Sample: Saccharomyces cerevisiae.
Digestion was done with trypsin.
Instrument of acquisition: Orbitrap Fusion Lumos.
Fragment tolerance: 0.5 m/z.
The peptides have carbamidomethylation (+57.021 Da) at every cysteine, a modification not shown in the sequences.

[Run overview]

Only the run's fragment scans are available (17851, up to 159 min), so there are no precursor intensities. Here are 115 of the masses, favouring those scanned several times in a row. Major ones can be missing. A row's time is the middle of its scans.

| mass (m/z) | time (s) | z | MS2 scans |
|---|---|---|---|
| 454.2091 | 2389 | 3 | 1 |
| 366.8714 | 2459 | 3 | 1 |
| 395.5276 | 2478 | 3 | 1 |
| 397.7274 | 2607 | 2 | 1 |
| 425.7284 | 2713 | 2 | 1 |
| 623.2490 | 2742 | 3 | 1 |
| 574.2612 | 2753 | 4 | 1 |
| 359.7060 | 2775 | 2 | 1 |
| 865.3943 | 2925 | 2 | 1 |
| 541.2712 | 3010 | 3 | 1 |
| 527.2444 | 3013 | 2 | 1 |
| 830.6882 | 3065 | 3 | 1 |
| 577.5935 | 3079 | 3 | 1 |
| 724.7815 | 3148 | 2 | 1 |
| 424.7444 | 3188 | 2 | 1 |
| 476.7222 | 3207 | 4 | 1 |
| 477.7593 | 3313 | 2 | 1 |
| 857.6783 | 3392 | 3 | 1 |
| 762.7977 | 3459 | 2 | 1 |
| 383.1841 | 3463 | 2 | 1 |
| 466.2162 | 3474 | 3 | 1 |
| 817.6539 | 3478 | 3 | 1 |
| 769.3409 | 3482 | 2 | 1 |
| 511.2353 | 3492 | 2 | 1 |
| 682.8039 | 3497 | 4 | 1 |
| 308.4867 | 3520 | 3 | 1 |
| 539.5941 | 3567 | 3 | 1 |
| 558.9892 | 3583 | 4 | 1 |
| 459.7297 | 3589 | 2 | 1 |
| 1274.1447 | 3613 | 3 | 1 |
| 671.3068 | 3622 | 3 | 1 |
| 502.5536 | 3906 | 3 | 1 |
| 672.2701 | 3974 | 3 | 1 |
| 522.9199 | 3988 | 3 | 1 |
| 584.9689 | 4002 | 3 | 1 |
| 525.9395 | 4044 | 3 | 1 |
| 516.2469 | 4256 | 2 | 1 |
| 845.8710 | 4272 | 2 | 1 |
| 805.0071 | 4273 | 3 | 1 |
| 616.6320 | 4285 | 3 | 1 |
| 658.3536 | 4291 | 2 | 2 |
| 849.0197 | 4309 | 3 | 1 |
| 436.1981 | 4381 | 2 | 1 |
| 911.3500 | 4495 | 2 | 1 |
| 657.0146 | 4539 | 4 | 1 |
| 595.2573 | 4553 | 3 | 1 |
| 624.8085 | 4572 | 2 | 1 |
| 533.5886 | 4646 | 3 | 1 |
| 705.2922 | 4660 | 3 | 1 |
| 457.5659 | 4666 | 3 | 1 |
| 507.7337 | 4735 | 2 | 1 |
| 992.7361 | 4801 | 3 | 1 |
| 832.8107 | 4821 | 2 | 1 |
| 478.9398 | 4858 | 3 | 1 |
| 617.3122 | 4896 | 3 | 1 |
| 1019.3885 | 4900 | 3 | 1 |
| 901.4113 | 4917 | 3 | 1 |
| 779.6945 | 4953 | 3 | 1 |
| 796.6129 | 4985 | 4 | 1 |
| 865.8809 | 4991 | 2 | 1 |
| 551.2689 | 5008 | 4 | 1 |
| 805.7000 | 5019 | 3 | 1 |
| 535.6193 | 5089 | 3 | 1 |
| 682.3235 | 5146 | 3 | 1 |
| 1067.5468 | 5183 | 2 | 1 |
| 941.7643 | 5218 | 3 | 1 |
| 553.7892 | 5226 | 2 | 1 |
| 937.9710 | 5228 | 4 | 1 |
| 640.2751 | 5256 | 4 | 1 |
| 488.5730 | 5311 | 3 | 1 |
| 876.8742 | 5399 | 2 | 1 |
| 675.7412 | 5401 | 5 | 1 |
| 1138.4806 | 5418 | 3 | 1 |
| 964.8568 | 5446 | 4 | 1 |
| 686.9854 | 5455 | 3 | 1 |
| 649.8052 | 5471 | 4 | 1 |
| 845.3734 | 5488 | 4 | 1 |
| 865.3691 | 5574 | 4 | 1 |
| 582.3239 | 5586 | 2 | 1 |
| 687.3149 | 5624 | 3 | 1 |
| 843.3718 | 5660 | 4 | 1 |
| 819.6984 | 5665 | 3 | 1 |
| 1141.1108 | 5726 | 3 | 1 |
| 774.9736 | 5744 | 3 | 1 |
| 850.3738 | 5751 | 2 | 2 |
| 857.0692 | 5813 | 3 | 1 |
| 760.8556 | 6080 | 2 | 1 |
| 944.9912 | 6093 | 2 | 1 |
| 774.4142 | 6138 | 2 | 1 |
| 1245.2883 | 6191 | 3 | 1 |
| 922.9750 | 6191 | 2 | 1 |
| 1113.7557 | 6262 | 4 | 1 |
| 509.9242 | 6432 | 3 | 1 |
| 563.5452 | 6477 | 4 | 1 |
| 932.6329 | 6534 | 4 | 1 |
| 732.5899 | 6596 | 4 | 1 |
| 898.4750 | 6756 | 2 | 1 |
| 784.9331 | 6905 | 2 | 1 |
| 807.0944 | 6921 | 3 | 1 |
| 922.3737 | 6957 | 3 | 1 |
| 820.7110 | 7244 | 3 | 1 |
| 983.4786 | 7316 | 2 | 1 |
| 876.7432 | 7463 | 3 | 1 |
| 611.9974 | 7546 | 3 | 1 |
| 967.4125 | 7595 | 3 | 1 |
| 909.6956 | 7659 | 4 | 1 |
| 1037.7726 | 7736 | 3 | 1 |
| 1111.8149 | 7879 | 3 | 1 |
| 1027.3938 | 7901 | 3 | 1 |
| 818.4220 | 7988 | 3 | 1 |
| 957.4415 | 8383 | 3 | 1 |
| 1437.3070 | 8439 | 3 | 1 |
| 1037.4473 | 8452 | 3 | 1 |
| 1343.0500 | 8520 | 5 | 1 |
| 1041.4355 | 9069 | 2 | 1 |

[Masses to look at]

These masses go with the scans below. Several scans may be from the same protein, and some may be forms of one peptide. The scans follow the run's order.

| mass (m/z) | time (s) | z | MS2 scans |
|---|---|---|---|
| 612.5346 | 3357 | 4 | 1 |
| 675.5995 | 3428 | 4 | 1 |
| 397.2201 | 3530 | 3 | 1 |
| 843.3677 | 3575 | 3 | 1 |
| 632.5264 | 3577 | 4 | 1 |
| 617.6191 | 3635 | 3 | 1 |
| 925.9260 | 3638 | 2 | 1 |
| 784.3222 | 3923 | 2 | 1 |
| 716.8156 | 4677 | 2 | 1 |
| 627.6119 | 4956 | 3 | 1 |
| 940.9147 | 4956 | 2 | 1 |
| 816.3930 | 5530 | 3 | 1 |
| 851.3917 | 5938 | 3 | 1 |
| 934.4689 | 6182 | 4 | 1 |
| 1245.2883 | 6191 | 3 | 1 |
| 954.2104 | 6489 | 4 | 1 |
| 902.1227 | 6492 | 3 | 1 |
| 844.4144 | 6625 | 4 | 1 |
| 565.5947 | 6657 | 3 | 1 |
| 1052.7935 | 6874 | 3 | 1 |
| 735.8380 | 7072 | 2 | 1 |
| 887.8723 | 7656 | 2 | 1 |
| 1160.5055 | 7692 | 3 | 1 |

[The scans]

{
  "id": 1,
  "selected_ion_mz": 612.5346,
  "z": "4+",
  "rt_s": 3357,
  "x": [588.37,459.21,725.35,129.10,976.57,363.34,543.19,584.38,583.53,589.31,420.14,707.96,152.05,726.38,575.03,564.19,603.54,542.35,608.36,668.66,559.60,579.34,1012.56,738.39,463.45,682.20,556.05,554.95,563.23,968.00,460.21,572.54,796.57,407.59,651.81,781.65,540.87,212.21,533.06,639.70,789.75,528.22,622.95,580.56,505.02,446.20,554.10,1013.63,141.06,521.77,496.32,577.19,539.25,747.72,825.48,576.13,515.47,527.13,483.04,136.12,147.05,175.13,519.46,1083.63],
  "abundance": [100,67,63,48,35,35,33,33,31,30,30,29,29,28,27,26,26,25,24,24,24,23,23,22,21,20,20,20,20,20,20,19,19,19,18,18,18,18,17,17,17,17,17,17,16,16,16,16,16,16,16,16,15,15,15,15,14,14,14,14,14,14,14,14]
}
Ions assigned: 175.13 y(1) | 212.21 b(2)-98 | 363.34 y(6)^2 | 446.20 y(12)^3 | 459.21 y(4) | 460.21 y(4) isotope | 463.45 y(8)^2 | 496.32 b(4) | 527.13 y(14)^3 | 542.35 y(10)^2 or b(16)-98^3 | 583.53 b(5) | 608.36 parent-18^4 | 668.66 y(12)^2 | 725.35 y(6) or y(13)^2 | 796.57 b(15)-18^2 | 825.48 y(15)^2 | 976.57 y(18)^2 | 1012.56 y(9) | 1013.63 y(9) isotope | 1083.63 y(10)
Ranked matches: {"KT[Phospho]SVSTNAENDHASSLHEGNLR": "low, 45%", "KTS[Phospho]VSTNAENDHASSLHEGNLR": "very low, 30%", "KTSVS[Phospho]TNAENDHASSLHEGNLR": "very low, 15%", "KTSVST[Phospho]NAENDHASSLHEGNLR": "very low, 5%"}

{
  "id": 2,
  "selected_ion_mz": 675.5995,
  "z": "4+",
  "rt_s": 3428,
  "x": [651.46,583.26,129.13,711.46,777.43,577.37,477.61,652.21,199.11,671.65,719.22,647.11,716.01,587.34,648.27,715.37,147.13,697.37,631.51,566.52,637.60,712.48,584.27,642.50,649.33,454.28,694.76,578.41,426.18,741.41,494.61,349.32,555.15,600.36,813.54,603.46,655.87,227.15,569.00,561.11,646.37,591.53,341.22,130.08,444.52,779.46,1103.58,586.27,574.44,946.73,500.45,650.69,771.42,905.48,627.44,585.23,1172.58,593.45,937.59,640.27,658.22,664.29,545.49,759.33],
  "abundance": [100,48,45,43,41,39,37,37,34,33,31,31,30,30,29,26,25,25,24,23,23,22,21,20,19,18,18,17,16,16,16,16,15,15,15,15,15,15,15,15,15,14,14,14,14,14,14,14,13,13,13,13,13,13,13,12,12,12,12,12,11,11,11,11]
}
Ions assigned: 129.13 a(1) or y(1)-18 | 147.13 y(1) | 341.22 b(3) | 454.28 b(4) | 477.61 b(12)^3 | 583.26 b(5) or b(10)^2 | 651.46 parent-98^4 | 652.21 b(17)-98^3 | 711.46 b(6) | 712.48 b(6) isotope | 715.37 b(12)^2 | 759.33 y(8)-18 or y(14)-18^2 | 777.43 y(8) | 905.48 y(9) | 937.59 b(8) | 946.73 y(17)^2 | 1103.58 y(11) | 1172.58 y(12)-98
Ranked matches: {"RIAIEKPENLHKS[Phospho]PTQESGNSGVK": "fairly high, 95%"}

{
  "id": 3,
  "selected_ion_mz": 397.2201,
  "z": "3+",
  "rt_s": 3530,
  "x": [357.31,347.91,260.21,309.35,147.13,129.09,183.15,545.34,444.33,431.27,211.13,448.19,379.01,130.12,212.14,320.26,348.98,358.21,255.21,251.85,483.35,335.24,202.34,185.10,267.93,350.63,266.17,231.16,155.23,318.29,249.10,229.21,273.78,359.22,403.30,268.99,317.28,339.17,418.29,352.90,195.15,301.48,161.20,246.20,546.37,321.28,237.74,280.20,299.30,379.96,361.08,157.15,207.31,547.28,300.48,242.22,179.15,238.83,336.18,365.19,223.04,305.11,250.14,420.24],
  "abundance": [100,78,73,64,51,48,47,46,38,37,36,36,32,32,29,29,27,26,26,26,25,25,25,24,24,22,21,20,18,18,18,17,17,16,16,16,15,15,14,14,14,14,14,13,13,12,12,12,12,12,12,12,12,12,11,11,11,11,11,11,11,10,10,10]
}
Ions assigned: 129.09 y(1)-18 | 147.13 y(1) | 242.22 y(2)-18 | 249.10 b(2)-17 | 260.21 y(2) | 266.17 b(2) | 335.24 b(3)-98 | 357.31 y(3) | 358.21 y(3) isotope | 444.33 y(4) | 448.19 b(4)-98 | 545.34 y(5) | 546.37 y(5) isotope
Ranked matches: {"KHS[Phospho]LVTSPLK": "fairly high, 95%"}

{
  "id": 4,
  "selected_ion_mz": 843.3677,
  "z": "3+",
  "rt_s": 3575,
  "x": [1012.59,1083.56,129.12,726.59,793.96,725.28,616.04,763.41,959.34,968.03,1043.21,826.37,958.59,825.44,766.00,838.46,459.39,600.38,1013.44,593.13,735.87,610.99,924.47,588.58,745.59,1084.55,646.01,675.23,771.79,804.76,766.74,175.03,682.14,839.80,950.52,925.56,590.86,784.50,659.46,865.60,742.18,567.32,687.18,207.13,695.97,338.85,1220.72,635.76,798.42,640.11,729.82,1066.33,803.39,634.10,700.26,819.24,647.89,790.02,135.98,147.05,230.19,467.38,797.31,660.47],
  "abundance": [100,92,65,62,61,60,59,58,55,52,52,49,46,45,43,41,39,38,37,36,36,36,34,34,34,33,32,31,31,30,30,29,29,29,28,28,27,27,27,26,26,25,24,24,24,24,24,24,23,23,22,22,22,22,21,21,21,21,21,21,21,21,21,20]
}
Ions assigned: 175.03 y(1) | 230.19 b(2) | 459.39 y(4) | 610.99 y(11)^2 | 659.46 y(12)-18^2 | 725.28 y(6) or y(13)^2 | 766.74 y(20)^3 | 790.02 y(14)^2 | 825.44 y(15)^2 | 838.46 y(7) | 1012.59 y(9) | 1013.44 y(9) isotope | 1066.33 y(19)^2 | 1083.56 y(10) | 1084.55 y(10) isotope | 1220.72 y(11)
Ranked matches: {"KTS[Phospho]VS[Phospho]TNAENDHASSLHEGNLR isolated at M+1": "very low, 35%", "KTSVS[Phospho]T[Phospho]NAENDHASSLHEGNLR isolated at M+1": "very low, 25%", "KTS[Phospho]VST[Phospho]NAENDHASSLHEGNLR isolated at M+1": "very low, 15%", "KT[Phospho]S[Phospho]VSTNAENDHASSLHEGNLR isolated at M+1": "very low, 10%"}

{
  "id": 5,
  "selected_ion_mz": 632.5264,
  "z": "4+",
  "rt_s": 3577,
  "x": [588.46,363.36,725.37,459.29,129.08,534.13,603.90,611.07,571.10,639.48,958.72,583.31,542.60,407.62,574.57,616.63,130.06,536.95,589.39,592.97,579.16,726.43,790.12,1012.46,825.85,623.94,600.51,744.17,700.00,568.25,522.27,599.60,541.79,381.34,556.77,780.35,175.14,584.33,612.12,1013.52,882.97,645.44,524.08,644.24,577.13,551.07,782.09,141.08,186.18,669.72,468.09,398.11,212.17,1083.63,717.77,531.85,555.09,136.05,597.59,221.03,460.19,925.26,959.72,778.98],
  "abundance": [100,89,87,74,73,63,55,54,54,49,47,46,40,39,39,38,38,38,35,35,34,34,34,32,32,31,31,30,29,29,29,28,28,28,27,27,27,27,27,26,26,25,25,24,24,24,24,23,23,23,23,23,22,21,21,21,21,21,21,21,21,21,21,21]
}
Ions assigned: 175.14 y(1) | 212.17 b(2)-18 | 363.36 y(6)^2 | 398.11 b(4)-98 | 407.62 y(11)^3 | 459.29 y(4) | 460.19 y(4) isotope | 588.46 y(5) | 589.39 y(5) isotope | 611.07 y(11)^2 | 725.37 y(6) | 726.43 y(6) isotope | 780.35 b(7)-98 | 790.12 y(14)^2 | 825.85 y(15)^2 | 925.26 y(8) | 1012.46 y(9) | 1013.52 y(9) isotope | 1083.63 y(10)
Ranked matches: {"KTS[Phospho]VS[Phospho]TNAENDHASSLHEGNLR": "very low, 25%", "KT[Phospho]SVS[Phospho]TNAENDHASSLHEGNLR": "very low, 20%", "KTS[Phospho]VST[Phospho]NAENDHASSLHEGNLR": "very low, 15%", "KTSVS[Phospho]T[Phospho]NAENDHASSLHEGNLR": "very low, 15%", "another sequence or form": "very low, 25%"}

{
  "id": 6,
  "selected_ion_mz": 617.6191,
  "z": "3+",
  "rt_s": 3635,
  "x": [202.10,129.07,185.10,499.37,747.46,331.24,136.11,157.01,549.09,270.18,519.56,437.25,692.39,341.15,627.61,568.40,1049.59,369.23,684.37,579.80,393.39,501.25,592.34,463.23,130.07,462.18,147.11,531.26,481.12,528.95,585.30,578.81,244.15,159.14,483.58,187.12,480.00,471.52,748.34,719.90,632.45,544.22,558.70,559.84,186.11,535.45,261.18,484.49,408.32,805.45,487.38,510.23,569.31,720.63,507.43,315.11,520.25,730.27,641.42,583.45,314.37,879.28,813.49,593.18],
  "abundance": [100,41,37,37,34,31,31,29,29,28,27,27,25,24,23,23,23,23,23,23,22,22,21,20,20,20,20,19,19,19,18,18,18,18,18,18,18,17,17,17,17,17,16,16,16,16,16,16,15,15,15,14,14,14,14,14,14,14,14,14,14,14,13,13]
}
Ions assigned: 129.07 y(1)-18 | 147.11 y(1) | 185.10 b(2)-17 | 202.10 b(2) | 244.15 y(2)-17 | 261.18 y(2) | 315.11 b(3) | 369.23 b(4)-17 | 462.18 y(4) | 499.37 b(5) | 531.26 y(5)-18 | 585.30 parent-98^3 | 592.34 y(11)-98^2 or b(11)-18^2 | 641.42 y(11)^2 | 747.46 y(7) | 748.34 y(7) isotope
Ranked matches: {"SNIALAHSET[Phospho]PTSSNNK": "medium, 65%", "SNIALAHS[Phospho]ETPTSSNNK": "very low, 25%"}

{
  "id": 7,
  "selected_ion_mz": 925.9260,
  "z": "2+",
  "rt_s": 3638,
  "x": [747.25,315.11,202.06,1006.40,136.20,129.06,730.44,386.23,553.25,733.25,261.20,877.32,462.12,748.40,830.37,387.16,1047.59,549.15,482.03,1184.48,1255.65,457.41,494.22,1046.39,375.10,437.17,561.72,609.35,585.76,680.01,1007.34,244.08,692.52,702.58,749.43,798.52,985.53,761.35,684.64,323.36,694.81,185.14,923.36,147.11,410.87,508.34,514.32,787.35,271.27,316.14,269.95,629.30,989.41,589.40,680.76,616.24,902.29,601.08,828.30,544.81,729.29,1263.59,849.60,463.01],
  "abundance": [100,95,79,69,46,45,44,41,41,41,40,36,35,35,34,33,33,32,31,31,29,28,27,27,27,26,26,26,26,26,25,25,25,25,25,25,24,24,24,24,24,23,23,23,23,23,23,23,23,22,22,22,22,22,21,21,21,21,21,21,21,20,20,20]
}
Ions assigned: 129.06 y(1)-18 | 147.11 y(1) | 202.06 b(2) | 244.08 y(2)-17 | 261.20 y(2) | 315.11 b(3) | 375.10 y(3) | 386.23 b(4) | 462.12 y(4) | 549.15 y(5) | 553.25 b(6)-17 | 729.29 y(7)-18 | 733.25 y(13)^2 | 747.25 y(7) | 748.40 y(7) isotope | 830.37 y(8)-98 | 877.32 parent-98^2 | 923.36 b(9) | 1006.40 b(10)-98 | 1007.34 b(10)-98 isotope | 1046.39 y(10)-98
Ranked matches: {"SNIALAHSET[Phospho]PTSSNNK": "medium, 80%", "SNIALAHS[Phospho]ETPTSSNNK": "very low, 15%"}

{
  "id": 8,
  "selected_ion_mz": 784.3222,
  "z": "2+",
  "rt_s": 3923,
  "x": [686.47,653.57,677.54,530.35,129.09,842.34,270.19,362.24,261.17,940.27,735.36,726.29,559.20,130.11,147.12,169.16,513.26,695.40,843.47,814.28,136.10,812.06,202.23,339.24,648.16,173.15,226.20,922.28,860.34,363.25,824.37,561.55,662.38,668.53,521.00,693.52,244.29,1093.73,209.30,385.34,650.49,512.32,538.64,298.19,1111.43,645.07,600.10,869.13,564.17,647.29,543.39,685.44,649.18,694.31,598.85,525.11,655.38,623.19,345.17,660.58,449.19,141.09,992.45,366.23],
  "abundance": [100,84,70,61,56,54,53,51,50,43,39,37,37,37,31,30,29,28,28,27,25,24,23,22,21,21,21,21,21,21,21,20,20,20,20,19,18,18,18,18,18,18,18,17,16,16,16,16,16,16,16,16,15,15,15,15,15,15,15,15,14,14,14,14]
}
Ions assigned: 129.09 a(1) | 147.12 y(1) | 261.17 y(2) | 270.19 b(2) | 339.24 b(3)-98 | 345.17 y(3)-17 | 362.24 y(3) | 512.32 y(5)-18 | 513.26 b(5)-98 or y(5)-17 | 530.35 y(5) | 662.38 b(12)-98^2 | 735.36 parent-98^2
Ranked matches: {"RLS[Phospho]SSS[Phospho]MEPATNK": "very low, 25%", "RLSSS[Phospho]S[Phospho]MEPATNK": "very low, 20%", "RLS[Phospho]S[Phospho]SSMEPATNK": "very low, 15%", "RLS[Phospho]SS[Phospho]SMEPATNK": "very low, 15%", "another sequence or form": "very low, 25%"}

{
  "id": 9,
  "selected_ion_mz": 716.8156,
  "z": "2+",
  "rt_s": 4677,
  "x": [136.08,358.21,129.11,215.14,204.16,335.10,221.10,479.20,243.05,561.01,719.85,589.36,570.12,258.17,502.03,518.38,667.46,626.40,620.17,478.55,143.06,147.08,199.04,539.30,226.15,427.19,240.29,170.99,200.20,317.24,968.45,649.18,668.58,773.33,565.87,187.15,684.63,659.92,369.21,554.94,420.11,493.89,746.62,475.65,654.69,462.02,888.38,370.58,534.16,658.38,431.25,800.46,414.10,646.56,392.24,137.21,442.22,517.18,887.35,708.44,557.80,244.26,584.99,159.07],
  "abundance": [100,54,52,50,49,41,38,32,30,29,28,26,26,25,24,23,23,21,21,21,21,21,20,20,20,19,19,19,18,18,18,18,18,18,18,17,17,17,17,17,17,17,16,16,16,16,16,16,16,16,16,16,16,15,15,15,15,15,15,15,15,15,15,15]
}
Ions assigned: 129.11 y(1)-18 | 147.08 y(1) | 187.15 y(2)-17 | 204.16 y(2) | 221.10 b(2) | 317.24 y(3) | 335.10 b(3) | 431.25 y(4) or b(4)-17 | 518.38 y(5) | 589.36 y(6) | 658.38 y(7)-98 | 773.33 y(8)-98 | 887.35 y(9)-98 or a(8)
Ranked matches: {"YGNLNDS[Phospho]ASNIGK": "fairly high, 95%"}

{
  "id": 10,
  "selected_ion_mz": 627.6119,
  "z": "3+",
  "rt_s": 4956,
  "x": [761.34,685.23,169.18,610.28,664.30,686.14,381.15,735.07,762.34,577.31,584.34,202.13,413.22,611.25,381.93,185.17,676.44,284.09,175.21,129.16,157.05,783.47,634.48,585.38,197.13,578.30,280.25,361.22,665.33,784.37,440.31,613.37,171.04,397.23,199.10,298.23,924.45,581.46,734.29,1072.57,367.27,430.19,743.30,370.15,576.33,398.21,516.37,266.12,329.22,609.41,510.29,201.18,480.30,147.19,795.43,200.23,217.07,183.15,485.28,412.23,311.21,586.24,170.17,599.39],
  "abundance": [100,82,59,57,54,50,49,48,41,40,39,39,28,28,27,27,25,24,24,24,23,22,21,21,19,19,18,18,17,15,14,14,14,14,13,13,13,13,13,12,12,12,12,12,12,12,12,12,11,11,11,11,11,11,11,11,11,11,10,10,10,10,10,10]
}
Ions assigned: 175.21 y(1) | 202.13 b(2) | 361.22 y(3) | 381.15 y(7)^2 | 485.28 b(5)-98 | 577.31 y(5) | 578.30 y(5) isotope | 609.41 b(10)^2 | 613.37 b(6)-98 | 664.30 y(6) | 665.33 y(6) isotope | 735.07 y(13)-98^2 | 761.34 y(7) | 762.34 y(7) isotope | 795.43 b(14)-18^2 | 1072.57 y(10)-98
Ranked matches: {"SNIS[Phospho]TKS[Phospho]LEPSSESVR": "medium, 65%", "SNIST[Phospho]KS[Phospho]LEPSSESVR": "very low, 30%"}

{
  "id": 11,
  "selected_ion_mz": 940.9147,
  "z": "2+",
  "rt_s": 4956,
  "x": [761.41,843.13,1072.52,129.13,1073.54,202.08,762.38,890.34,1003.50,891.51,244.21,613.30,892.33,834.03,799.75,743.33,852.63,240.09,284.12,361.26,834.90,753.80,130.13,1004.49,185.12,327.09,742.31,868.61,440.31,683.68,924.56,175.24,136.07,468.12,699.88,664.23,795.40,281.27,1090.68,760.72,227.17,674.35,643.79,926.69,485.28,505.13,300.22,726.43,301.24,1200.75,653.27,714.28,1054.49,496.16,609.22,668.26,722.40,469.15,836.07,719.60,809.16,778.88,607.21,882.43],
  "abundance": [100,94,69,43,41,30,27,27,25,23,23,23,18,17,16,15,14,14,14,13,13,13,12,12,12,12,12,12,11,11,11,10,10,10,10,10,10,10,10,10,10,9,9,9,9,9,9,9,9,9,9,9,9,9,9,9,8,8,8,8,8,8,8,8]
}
Ions assigned: 175.24 y(1) | 185.12 b(2)-17 | 202.08 b(2) | 361.26 y(3) | 485.28 b(5)-98 | 613.30 b(6)-98 | 664.23 y(6) | 743.33 y(7)-18 | 761.41 y(7) | 762.38 y(7) isotope | 890.34 y(8) | 1003.50 y(9) | 1004.49 y(9) isotope | 1072.52 y(10)-98 | 1073.54 y(10)-98 isotope
Ranked matches: {"SNIS[Phospho]TKS[Phospho]LEPSSESVR": "low, 50%", "SNIST[Phospho]KS[Phospho]LEPSSESVR": "low, 40%", "S[Phospho]NISTKS[Phospho]LEPSSESVR": "very low, 5%"}

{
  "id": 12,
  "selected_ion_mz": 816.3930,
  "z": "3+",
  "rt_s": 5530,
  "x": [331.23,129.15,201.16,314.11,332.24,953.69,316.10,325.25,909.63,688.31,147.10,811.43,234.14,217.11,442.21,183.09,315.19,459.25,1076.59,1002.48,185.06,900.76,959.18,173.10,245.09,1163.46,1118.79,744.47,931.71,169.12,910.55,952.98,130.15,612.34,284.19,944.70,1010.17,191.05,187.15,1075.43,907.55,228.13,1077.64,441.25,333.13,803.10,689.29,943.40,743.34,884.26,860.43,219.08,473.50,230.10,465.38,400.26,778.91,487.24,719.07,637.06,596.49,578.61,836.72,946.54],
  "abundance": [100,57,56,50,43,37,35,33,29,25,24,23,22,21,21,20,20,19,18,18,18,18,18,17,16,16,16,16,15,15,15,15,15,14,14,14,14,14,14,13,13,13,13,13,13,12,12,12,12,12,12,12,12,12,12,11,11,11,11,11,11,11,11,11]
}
Ions assigned: 129.15 y(1)-18 | 147.10 y(1) | 173.10 a(2) | 183.09 b(2)-18 | 201.16 b(2) | 217.11 y(2)-17 | 230.10 y(4)^2 | 234.14 y(2) | 314.11 b(3)-18 | 331.23 y(3) | 441.25 y(4)-18 | 442.21 y(4)-17 | 459.25 y(4) | 688.31 y(6) | 689.29 y(6) isotope | 811.43 y(14)-98^2 | 860.43 y(14)^2 | 946.54 y(8) | 952.98 y(17)-98^2 | 1010.17 b(18)-98^2 | 1075.43 y(9) | 1118.79 y(20)-98^2
Ranked matches: {"ISMLSPVKSS[Phospho]FDEEETKQPSK": "low, 60%", "ISMLSPVKS[Phospho]SFDEEETKQPSK": "very low, 35%"}

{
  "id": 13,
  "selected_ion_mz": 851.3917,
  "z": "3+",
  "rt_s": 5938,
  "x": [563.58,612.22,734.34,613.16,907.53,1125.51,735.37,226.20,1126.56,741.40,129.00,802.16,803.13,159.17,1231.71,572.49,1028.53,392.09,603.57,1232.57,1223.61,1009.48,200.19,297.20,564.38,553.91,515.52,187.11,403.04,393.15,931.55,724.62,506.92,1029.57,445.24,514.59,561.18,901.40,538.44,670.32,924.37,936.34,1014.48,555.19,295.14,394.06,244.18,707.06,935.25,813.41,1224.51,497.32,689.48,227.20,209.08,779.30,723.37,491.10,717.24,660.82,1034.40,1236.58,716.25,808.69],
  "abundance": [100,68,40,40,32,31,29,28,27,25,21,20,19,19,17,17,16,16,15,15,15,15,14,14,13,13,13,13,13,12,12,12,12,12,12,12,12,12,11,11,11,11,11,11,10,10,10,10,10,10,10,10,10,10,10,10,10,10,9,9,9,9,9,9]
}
Ions assigned: 297.20 b(3) | 563.58 y(10)-98^2 or y(9)^2 | 612.22 y(10)^2 | 723.37 b(7)-18 | 734.34 y(6) | 741.40 b(7) | 901.40 y(7) | 907.53 b(9)-98 | 1028.53 y(9)-98 | 1125.51 y(10)-98 | 1223.61 y(10) | 1224.51 y(10) isotope
Ranked matches: {"APKPPSYPS[Phospho]PVQPPQS[Phospho]PSFNNR": "high, 98%"}

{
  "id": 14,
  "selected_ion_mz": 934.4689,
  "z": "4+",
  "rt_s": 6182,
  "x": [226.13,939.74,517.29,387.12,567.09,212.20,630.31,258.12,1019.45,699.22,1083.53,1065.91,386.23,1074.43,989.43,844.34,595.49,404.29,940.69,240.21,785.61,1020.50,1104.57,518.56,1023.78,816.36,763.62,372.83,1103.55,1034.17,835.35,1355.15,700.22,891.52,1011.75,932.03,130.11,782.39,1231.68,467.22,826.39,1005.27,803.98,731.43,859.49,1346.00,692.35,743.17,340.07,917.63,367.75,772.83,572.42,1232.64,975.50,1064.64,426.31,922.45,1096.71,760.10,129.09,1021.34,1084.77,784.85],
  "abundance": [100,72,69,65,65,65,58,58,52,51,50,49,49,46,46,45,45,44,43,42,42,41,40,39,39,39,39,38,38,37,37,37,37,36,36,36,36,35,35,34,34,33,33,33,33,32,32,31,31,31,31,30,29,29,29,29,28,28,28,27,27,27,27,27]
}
Ions assigned: 129.09 y(1)-18 | 404.29 y(3) | 517.29 y(4) | 630.31 y(5) | 731.43 y(6) | 816.36 b(8) | 826.39 b(15)^2 or b(16)-98^2 | 835.35 b(23)^3 | 859.49 y(7) | 939.74 b(17)^2 | 989.43 b(18)^2 | 1034.17 b(20)-98^2 | 1103.55 y(9) | 1231.68 y(10) | 1232.64 y(10) isotope
Ranked matches: {"SGSVEQEVSKS[Phospho]PTRVPEVSTPQLQDEQTLIQEK isolated at M+1": "low, 45%", "SGSVEQEVSKSPTRVPEVST[Phospho]PQLQDEQTLIQEK isolated at M+1": "very low, 10%", "SGSVEQEVS[Phospho]KSPTRVPEVSTPQLQDEQTLIQEK isolated at M+1": "very low, 5%", "SGS[Phospho]VEQEVSKSPTRVPEVSTPQLQDEQTLIQEK isolated at M+1": "very low, 5%", "another sequence or form": "very low, 35%"}

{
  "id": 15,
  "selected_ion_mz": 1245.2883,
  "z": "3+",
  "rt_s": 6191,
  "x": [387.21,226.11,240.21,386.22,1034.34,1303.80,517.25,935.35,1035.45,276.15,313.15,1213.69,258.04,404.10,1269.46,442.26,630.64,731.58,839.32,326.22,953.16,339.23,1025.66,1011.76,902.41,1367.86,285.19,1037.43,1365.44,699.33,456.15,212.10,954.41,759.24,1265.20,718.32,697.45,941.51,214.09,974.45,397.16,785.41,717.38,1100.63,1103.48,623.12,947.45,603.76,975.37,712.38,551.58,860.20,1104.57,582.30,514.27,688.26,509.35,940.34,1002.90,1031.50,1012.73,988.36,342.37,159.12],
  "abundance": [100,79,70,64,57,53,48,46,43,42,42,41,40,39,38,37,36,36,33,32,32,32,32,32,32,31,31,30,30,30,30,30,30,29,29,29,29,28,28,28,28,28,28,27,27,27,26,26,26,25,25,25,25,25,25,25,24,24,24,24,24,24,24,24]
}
Ions assigned: 214.09 b(3)-18 | 276.15 y(2) | 313.15 b(4)-18 | 404.10 y(3) | 442.26 b(5)-18 | 517.25 y(4) | 630.64 y(5) | 717.38 b(7) | 731.58 y(6) | 785.41 y(13)^2 | 940.34 b(18)-98^2 | 988.36 y(8) | 1031.50 b(10) | 1034.34 b(20)-98^2 | 1100.63 b(11)-98 | 1103.48 y(9)
Ranked matches: {"SGSVEQEVSKS[Phospho]PTRVPEVSTPQLQDEQTLIQEK": "low, 50%", "SGSVEQEVSKSPTRVPEVST[Phospho]PQLQDEQTLIQEK": "very low, 15%", "SGSVEQEVS[Phospho]KSPTRVPEVSTPQLQDEQTLIQEK": "very low, 5%", "SGSVEQEVSKSPTRVPEVS[Phospho]TPQLQDEQTLIQEK": "very low, 5%", "another sequence or form": "very low, 25%"}

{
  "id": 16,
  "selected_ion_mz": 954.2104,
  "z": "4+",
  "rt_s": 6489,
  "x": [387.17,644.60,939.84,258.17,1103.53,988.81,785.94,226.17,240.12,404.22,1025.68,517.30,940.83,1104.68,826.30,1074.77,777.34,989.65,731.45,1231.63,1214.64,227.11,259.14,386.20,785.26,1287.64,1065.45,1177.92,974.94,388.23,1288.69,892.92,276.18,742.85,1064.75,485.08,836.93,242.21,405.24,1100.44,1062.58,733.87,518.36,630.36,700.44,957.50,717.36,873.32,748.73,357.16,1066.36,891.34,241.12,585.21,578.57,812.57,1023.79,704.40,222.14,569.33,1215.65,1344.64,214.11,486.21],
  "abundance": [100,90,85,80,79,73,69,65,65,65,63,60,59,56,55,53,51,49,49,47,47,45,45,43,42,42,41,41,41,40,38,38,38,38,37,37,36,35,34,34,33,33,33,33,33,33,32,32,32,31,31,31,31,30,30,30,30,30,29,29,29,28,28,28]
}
Ions assigned: 214.11 b(3)-18 | 276.18 y(2) | 404.22 y(3) | 517.30 y(4) | 630.36 y(5) | 717.36 b(7) | 731.45 y(6) | 1023.79 b(19)-18^2 | 1103.53 y(9) | 1104.68 y(9) isotope | 1231.63 y(10) | 1344.64 y(11)
Ranked matches: {"SGSVEQEVSKS[Phospho]PTRVPEVST[Phospho]PQLQDEQTLIQEK": "very low, 30%", "SGSVEQEVSKS[Phospho]PTRVPEVS[Phospho]TPQLQDEQTLIQEK": "very low, 15%", "SGSVEQEVS[Phospho]KSPTRVPEVST[Phospho]PQLQDEQTLIQEK": "very low, 10%", "SGSVEQEVSKS[Phospho]PT[Phospho]RVPEVSTPQLQDEQTLIQEK": "very low, 5%", "another sequence or form": "low, 40%"}

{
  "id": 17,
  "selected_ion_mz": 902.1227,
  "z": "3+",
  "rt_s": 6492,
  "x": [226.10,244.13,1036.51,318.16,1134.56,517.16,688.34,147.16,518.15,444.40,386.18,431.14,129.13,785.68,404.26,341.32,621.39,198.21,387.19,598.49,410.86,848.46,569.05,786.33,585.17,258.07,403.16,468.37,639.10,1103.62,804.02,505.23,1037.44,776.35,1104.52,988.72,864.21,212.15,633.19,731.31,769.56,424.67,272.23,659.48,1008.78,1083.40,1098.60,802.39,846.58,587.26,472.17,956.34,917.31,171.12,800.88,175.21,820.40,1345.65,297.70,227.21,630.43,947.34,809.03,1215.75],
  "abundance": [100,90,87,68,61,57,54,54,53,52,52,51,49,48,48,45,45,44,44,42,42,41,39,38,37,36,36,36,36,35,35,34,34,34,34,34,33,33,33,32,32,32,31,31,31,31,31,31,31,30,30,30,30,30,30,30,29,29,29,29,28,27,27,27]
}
Ions assigned: 129.13 y(1)-18 | 147.16 y(1) | 404.26 y(3) | 468.37 b(9)-98^2 | 621.39 b(5) | 630.43 y(5) | 785.68 y(13)^2 | 800.88 b(14)^2 | 848.46 b(8)-98 | 988.72 b(18)-98^2 or y(8) | 1103.62 y(9) | 1134.56 b(10)
Ranked matches: {"S[Phospho]PTRVPEVSTPQLQDEQTLIQEK isolated at M+1": "fairly high, 90%", "SPT[Phospho]RVPEVSTPQLQDEQTLIQEK isolated at M+1": "very low, 5%"}

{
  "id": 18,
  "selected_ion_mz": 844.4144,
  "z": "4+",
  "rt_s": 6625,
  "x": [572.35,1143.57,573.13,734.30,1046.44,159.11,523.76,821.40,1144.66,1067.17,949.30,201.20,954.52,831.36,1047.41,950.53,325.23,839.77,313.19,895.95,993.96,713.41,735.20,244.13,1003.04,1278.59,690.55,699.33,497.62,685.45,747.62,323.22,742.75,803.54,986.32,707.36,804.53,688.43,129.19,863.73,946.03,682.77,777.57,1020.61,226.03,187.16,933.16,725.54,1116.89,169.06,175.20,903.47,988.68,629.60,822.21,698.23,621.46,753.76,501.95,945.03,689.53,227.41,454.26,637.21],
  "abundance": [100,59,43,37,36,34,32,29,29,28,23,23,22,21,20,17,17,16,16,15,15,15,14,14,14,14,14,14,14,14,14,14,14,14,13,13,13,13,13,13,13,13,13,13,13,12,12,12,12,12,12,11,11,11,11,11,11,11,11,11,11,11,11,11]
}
Ions assigned: 175.20 y(1) | 201.20 a(2) | 523.76 y(9)^2 | 572.35 y(10)^2 | 637.21 y(5) | 734.30 y(6) | 735.20 y(6) isotope | 821.40 y(7) | 822.21 y(7) isotope | 839.77 parent-18^4 | 945.03 b(17)-18^2 | 949.30 y(8) | 1046.44 y(9) | 1047.41 y(9) isotope | 1067.17 b(20)-98^2 or b(29)^3 | 1143.57 y(10) | 1144.66 y(10) isotope | 1278.59 b(11)
Ranked matches: {"DIFES[Phospho]PGRAPKPPSYPSPVQPPQSPSFNNR isolated at M+1": "medium, 65%", "DIFESPGRAPKPPSYPS[Phospho]PVQPPQSPSFNNR isolated at M+1": "very low, 20%", "another sequence or form": "very low, 15%"}

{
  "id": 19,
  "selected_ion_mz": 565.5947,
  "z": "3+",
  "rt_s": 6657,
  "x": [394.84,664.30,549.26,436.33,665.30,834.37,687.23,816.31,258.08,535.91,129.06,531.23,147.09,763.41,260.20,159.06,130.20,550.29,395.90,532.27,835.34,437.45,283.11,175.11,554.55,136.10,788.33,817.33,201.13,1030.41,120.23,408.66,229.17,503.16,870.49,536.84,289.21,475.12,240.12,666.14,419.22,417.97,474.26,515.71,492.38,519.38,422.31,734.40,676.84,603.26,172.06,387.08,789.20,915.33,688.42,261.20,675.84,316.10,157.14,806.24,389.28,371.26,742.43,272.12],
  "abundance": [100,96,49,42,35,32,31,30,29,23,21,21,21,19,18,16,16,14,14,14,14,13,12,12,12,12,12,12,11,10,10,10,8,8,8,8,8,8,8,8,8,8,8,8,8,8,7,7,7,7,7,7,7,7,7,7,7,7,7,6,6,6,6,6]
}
Ions assigned: 129.06 a(1) | 157.14 y(1)-18 | 175.11 y(1) | 240.12 b(2)-18 | 258.08 b(2) | 272.12 y(2)-17 | 289.21 y(2) | 387.08 b(3) | 417.97 b(8)-98^2 | 419.22 y(3)-17 | 436.33 y(3) | 437.45 y(3) isotope | 474.26 b(4) | 531.23 b(5) | 549.26 y(4) | 550.29 y(4) isotope | 664.30 y(5) | 665.30 y(5) isotope | 687.23 b(7)-98 | 688.42 b(7)-98 isotope | 763.41 y(6) | 834.37 b(8)-98 | 835.34 b(8)-98 isotope | 915.33 b(8)-17
Ranked matches: {"RTESGS[Phospho]SFVDLFNR": "low, 50%", "RTESGSS[Phospho]FVDLFNR": "low, 45%"}

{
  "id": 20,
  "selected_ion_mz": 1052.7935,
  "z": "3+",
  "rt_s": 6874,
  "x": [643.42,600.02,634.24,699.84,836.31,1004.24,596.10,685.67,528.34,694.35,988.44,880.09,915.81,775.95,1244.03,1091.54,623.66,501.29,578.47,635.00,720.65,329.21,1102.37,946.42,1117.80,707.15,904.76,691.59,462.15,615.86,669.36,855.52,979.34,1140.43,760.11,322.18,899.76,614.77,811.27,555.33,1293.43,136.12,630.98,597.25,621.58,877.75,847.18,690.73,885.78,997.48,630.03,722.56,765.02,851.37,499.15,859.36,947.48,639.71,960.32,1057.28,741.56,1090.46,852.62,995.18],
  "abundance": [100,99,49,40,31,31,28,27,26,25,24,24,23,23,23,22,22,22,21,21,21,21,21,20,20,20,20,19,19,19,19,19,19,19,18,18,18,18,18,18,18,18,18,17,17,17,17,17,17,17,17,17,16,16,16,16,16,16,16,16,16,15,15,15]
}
Ions assigned: 322.18 y(5)^2 | 329.21 y(3)-98 | 501.29 b(4) | 600.02 b(10)^2 | 634.24 b(11)-98^2 or b(16)^3 | 643.42 y(5) | 851.37 b(15)-98^2 | 859.36 y(8)-98 | 946.42 b(8) | 947.48 b(8) isotope | 988.44 y(18)-98^2 | 995.18 b(18)-98^2 | 1004.24 b(26)^3 | 1057.28 y(19)-98^2 | 1091.54 b(19)-18^2
Ranked matches: {"TRNEENTTHDS[Phospho]LFSSTADLNLSSES[Phospho]LK": "very low, 15%", "TRNEENTTHDSLFSS[Phospho]TADLNLSSES[Phospho]LK": "very low, 15%", "TRNEENTTHDSLFSS[Phospho]TADLNLS[Phospho]SESLK": "very low, 10%", "TRNEENTTHDSLFSSTADLNLSS[Phospho]ES[Phospho]LK": "very low, 5%", "another sequence or form": "low, 55%"}

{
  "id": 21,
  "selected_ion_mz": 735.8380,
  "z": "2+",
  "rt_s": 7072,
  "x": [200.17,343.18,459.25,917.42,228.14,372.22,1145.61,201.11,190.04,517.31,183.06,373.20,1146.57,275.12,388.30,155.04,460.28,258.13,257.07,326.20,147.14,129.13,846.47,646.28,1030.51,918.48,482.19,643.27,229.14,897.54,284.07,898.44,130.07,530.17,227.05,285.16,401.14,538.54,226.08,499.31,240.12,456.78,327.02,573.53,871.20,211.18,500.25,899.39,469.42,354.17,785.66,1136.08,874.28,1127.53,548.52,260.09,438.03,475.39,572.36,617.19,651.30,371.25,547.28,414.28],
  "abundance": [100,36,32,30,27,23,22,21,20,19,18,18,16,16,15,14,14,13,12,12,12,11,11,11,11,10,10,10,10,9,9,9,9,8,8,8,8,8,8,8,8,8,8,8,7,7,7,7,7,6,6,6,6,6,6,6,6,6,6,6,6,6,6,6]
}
Ions assigned: 129.13 y(1)-18 | 147.14 y(1) | 200.17 a(2) | 211.18 b(2)-17 | 228.14 b(2) | 257.07 y(2)-18 | 258.13 y(2)-17 | 275.12 y(2) | 326.20 b(3)-17 | 343.18 b(3) | 371.25 y(3)-17 | 388.30 y(3) | 459.25 y(8)-98^2 | 517.31 y(4) | 573.53 y(10)-98^2 | 646.28 y(5) | 846.47 y(7)-98 | 917.42 y(8)-98 | 918.48 y(8)-98 isotope | 1030.51 y(9)-98 | 1145.61 y(10)-98 | 1146.57 y(10)-98 isotope
Ranked matches: {"NIDLAS[Phospho]MEELQK": "high, 99%"}

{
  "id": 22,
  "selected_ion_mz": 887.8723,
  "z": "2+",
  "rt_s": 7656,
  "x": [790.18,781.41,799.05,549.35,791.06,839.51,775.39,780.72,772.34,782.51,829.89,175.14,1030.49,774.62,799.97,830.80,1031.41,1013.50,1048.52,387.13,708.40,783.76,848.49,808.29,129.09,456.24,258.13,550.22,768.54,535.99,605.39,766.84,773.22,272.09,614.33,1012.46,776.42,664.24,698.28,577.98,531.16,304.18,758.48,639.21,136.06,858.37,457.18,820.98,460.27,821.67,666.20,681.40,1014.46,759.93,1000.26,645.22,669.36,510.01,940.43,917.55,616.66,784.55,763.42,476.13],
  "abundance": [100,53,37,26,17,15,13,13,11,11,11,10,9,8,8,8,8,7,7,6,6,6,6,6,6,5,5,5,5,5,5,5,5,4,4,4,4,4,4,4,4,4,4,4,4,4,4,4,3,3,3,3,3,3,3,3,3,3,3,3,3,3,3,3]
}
Ions assigned: 129.09 a(1) | 175.14 y(1) | 258.13 b(2) | 272.09 y(2)-17 | 387.13 b(3) | 456.24 b(4)-18 | 549.35 y(4) | 550.22 y(4) isotope | 664.24 y(5) | 698.28 b(6) | 763.42 y(6) | 1012.46 b(8) | 1013.50 b(9)-98 | 1014.46 b(9)-98 isotope
Ranked matches: {"RTESGS[Phospho]S[Phospho]FVDLFNR": "low, 50%", "RTES[Phospho]GSS[Phospho]FVDLFNR": "low, 40%", "RTES[Phospho]GS[Phospho]SFVDLFNR": "very low, 10%"}

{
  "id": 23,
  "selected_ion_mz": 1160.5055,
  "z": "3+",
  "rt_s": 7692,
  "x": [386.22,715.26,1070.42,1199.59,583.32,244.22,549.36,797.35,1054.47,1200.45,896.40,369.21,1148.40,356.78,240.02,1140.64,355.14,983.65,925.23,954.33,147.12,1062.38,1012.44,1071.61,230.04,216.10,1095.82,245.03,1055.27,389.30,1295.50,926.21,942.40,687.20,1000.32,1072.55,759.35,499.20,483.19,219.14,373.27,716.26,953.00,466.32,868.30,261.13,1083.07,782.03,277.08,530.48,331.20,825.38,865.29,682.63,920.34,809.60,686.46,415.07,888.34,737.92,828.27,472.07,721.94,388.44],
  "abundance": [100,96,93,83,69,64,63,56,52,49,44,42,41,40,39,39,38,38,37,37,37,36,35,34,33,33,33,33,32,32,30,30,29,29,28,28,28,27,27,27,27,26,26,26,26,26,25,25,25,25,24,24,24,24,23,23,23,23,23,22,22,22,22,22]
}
Ions assigned: 386.22 y(4) | 549.36 y(5) | 715.26 b(5) | 716.26 b(5) isotope | 825.38 y(7) | 896.40 y(8) | 954.33 y(17)^2 | 983.65 y(9) | 1054.47 b(8) | 1070.42 y(10) | 1071.61 y(10) isotope | 1083.07 y(19)-18^2 | 1199.59 y(11) | 1200.45 y(11) isotope
Ranked matches: {"RNSNY[Phospho]PIEQDQFETSDYLESSAFEYPGGR": "low, 60%", "RNS[Phospho]NYPIEQDQFETSDYLESSAFEYPGGR": "very low, 30%"}

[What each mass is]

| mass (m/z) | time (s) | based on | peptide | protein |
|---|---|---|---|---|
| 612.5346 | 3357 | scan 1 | KT[Phospho]SVSTNAENDHASSLHEGNLR (site uncertain) | IRS4 |
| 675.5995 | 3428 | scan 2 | RIAIEKPENLHKS[Phospho]PTQESGNSGVK | BOI1 |
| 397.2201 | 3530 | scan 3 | KHS[Phospho]LVTSPLK | BOI1 |
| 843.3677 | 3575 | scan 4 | KTS[Phospho]VS[Phospho]TNAENDHASSLHEGNLR isolated at M+1 (site uncertain) | IRS4 |
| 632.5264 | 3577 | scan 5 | KTS[Phospho]VS[Phospho]TNAENDHASSLHEGNLR (only a guess) | IRS4, if the peptide is right |
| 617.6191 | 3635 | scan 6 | SNIALAHSET[Phospho]PTSSNNK (site uncertain) | BOI1 |
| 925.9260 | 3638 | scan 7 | SNIALAHSET[Phospho]PTSSNNK (site uncertain) | BOI1 |
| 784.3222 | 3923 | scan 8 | RLS[Phospho]SSS[Phospho]MEPATNK (only a guess) | IRS4, if the peptide is right |
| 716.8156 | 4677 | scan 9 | YGNLNDS[Phospho]ASNIGK | BOI1 |
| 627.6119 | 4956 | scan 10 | SNIS[Phospho]TKS[Phospho]LEPSSESVR (site uncertain) | BOI1 |
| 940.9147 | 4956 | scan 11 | SNIS[Phospho]TKS[Phospho]LEPSSESVR (site uncertain) | BOI1 |
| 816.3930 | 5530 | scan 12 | ISMLSPVKSS[Phospho]FDEEETKQPSK (site uncertain) | BOI1 |
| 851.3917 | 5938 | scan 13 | APKPPSYPS[Phospho]PVQPPQS[Phospho]PSFNNR | BOI1 |
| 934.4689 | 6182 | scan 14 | SGSVEQEVSKS[Phospho]PTRVPEVSTPQLQDEQTLIQEK isolated at M+1 (only a guess) | BOI1, if the peptide is right |
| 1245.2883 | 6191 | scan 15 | SGSVEQEVSKS[Phospho]PTRVPEVSTPQLQDEQTLIQEK (uncertain) | BOI1, if the peptide is right |
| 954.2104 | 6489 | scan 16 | SGSVEQEVSKS[Phospho]PTRVPEVST[Phospho]PQLQDEQTLIQEK (only a guess) | BOI1, if the peptide is right |
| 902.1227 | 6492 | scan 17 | S[Phospho]PTRVPEVSTPQLQDEQTLIQEK isolated at M+1 (site uncertain) | BOI1 |
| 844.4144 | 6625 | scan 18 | DIFES[Phospho]PGRAPKPPSYPSPVQPPQSPSFNNR isolated at M+1 (site uncertain) | BOI1 |
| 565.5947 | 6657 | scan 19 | RTESGS[Phospho]SFVDLFNR (site uncertain) | BOI1 |
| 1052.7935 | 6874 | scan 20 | TRNEENTTHDS[Phospho]LFSSTADLNLSSES[Phospho]LK (only a guess) | BOI1, if the peptide is right |
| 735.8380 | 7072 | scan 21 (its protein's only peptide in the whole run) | NIDLAS[Phospho]MEELQK | SBE2 (rests on one peptide) |
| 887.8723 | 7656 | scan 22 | RTESGS[Phospho]S[Phospho]FVDLFNR (site uncertain) | BOI1 |
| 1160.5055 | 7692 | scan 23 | RNSNY[Phospho]PIEQDQFETSDYLESSAFEYPGGR (site uncertain) | BOI1 |

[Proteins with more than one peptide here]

- Scans 2, 3, 6, 7, 9, 10, 11, 12, 13, 17, 18, 19, 22 and 23: 11 peptides of BEM1-interacting protein 1 (BOI1, P38041). These scans cover residues 74-110, 149-171, 203-218, 389-418, 522-556, 642-651, 661-677 and 951-979 of its 980 residues. Scans 14, 15, 16 and 20 may belong here too.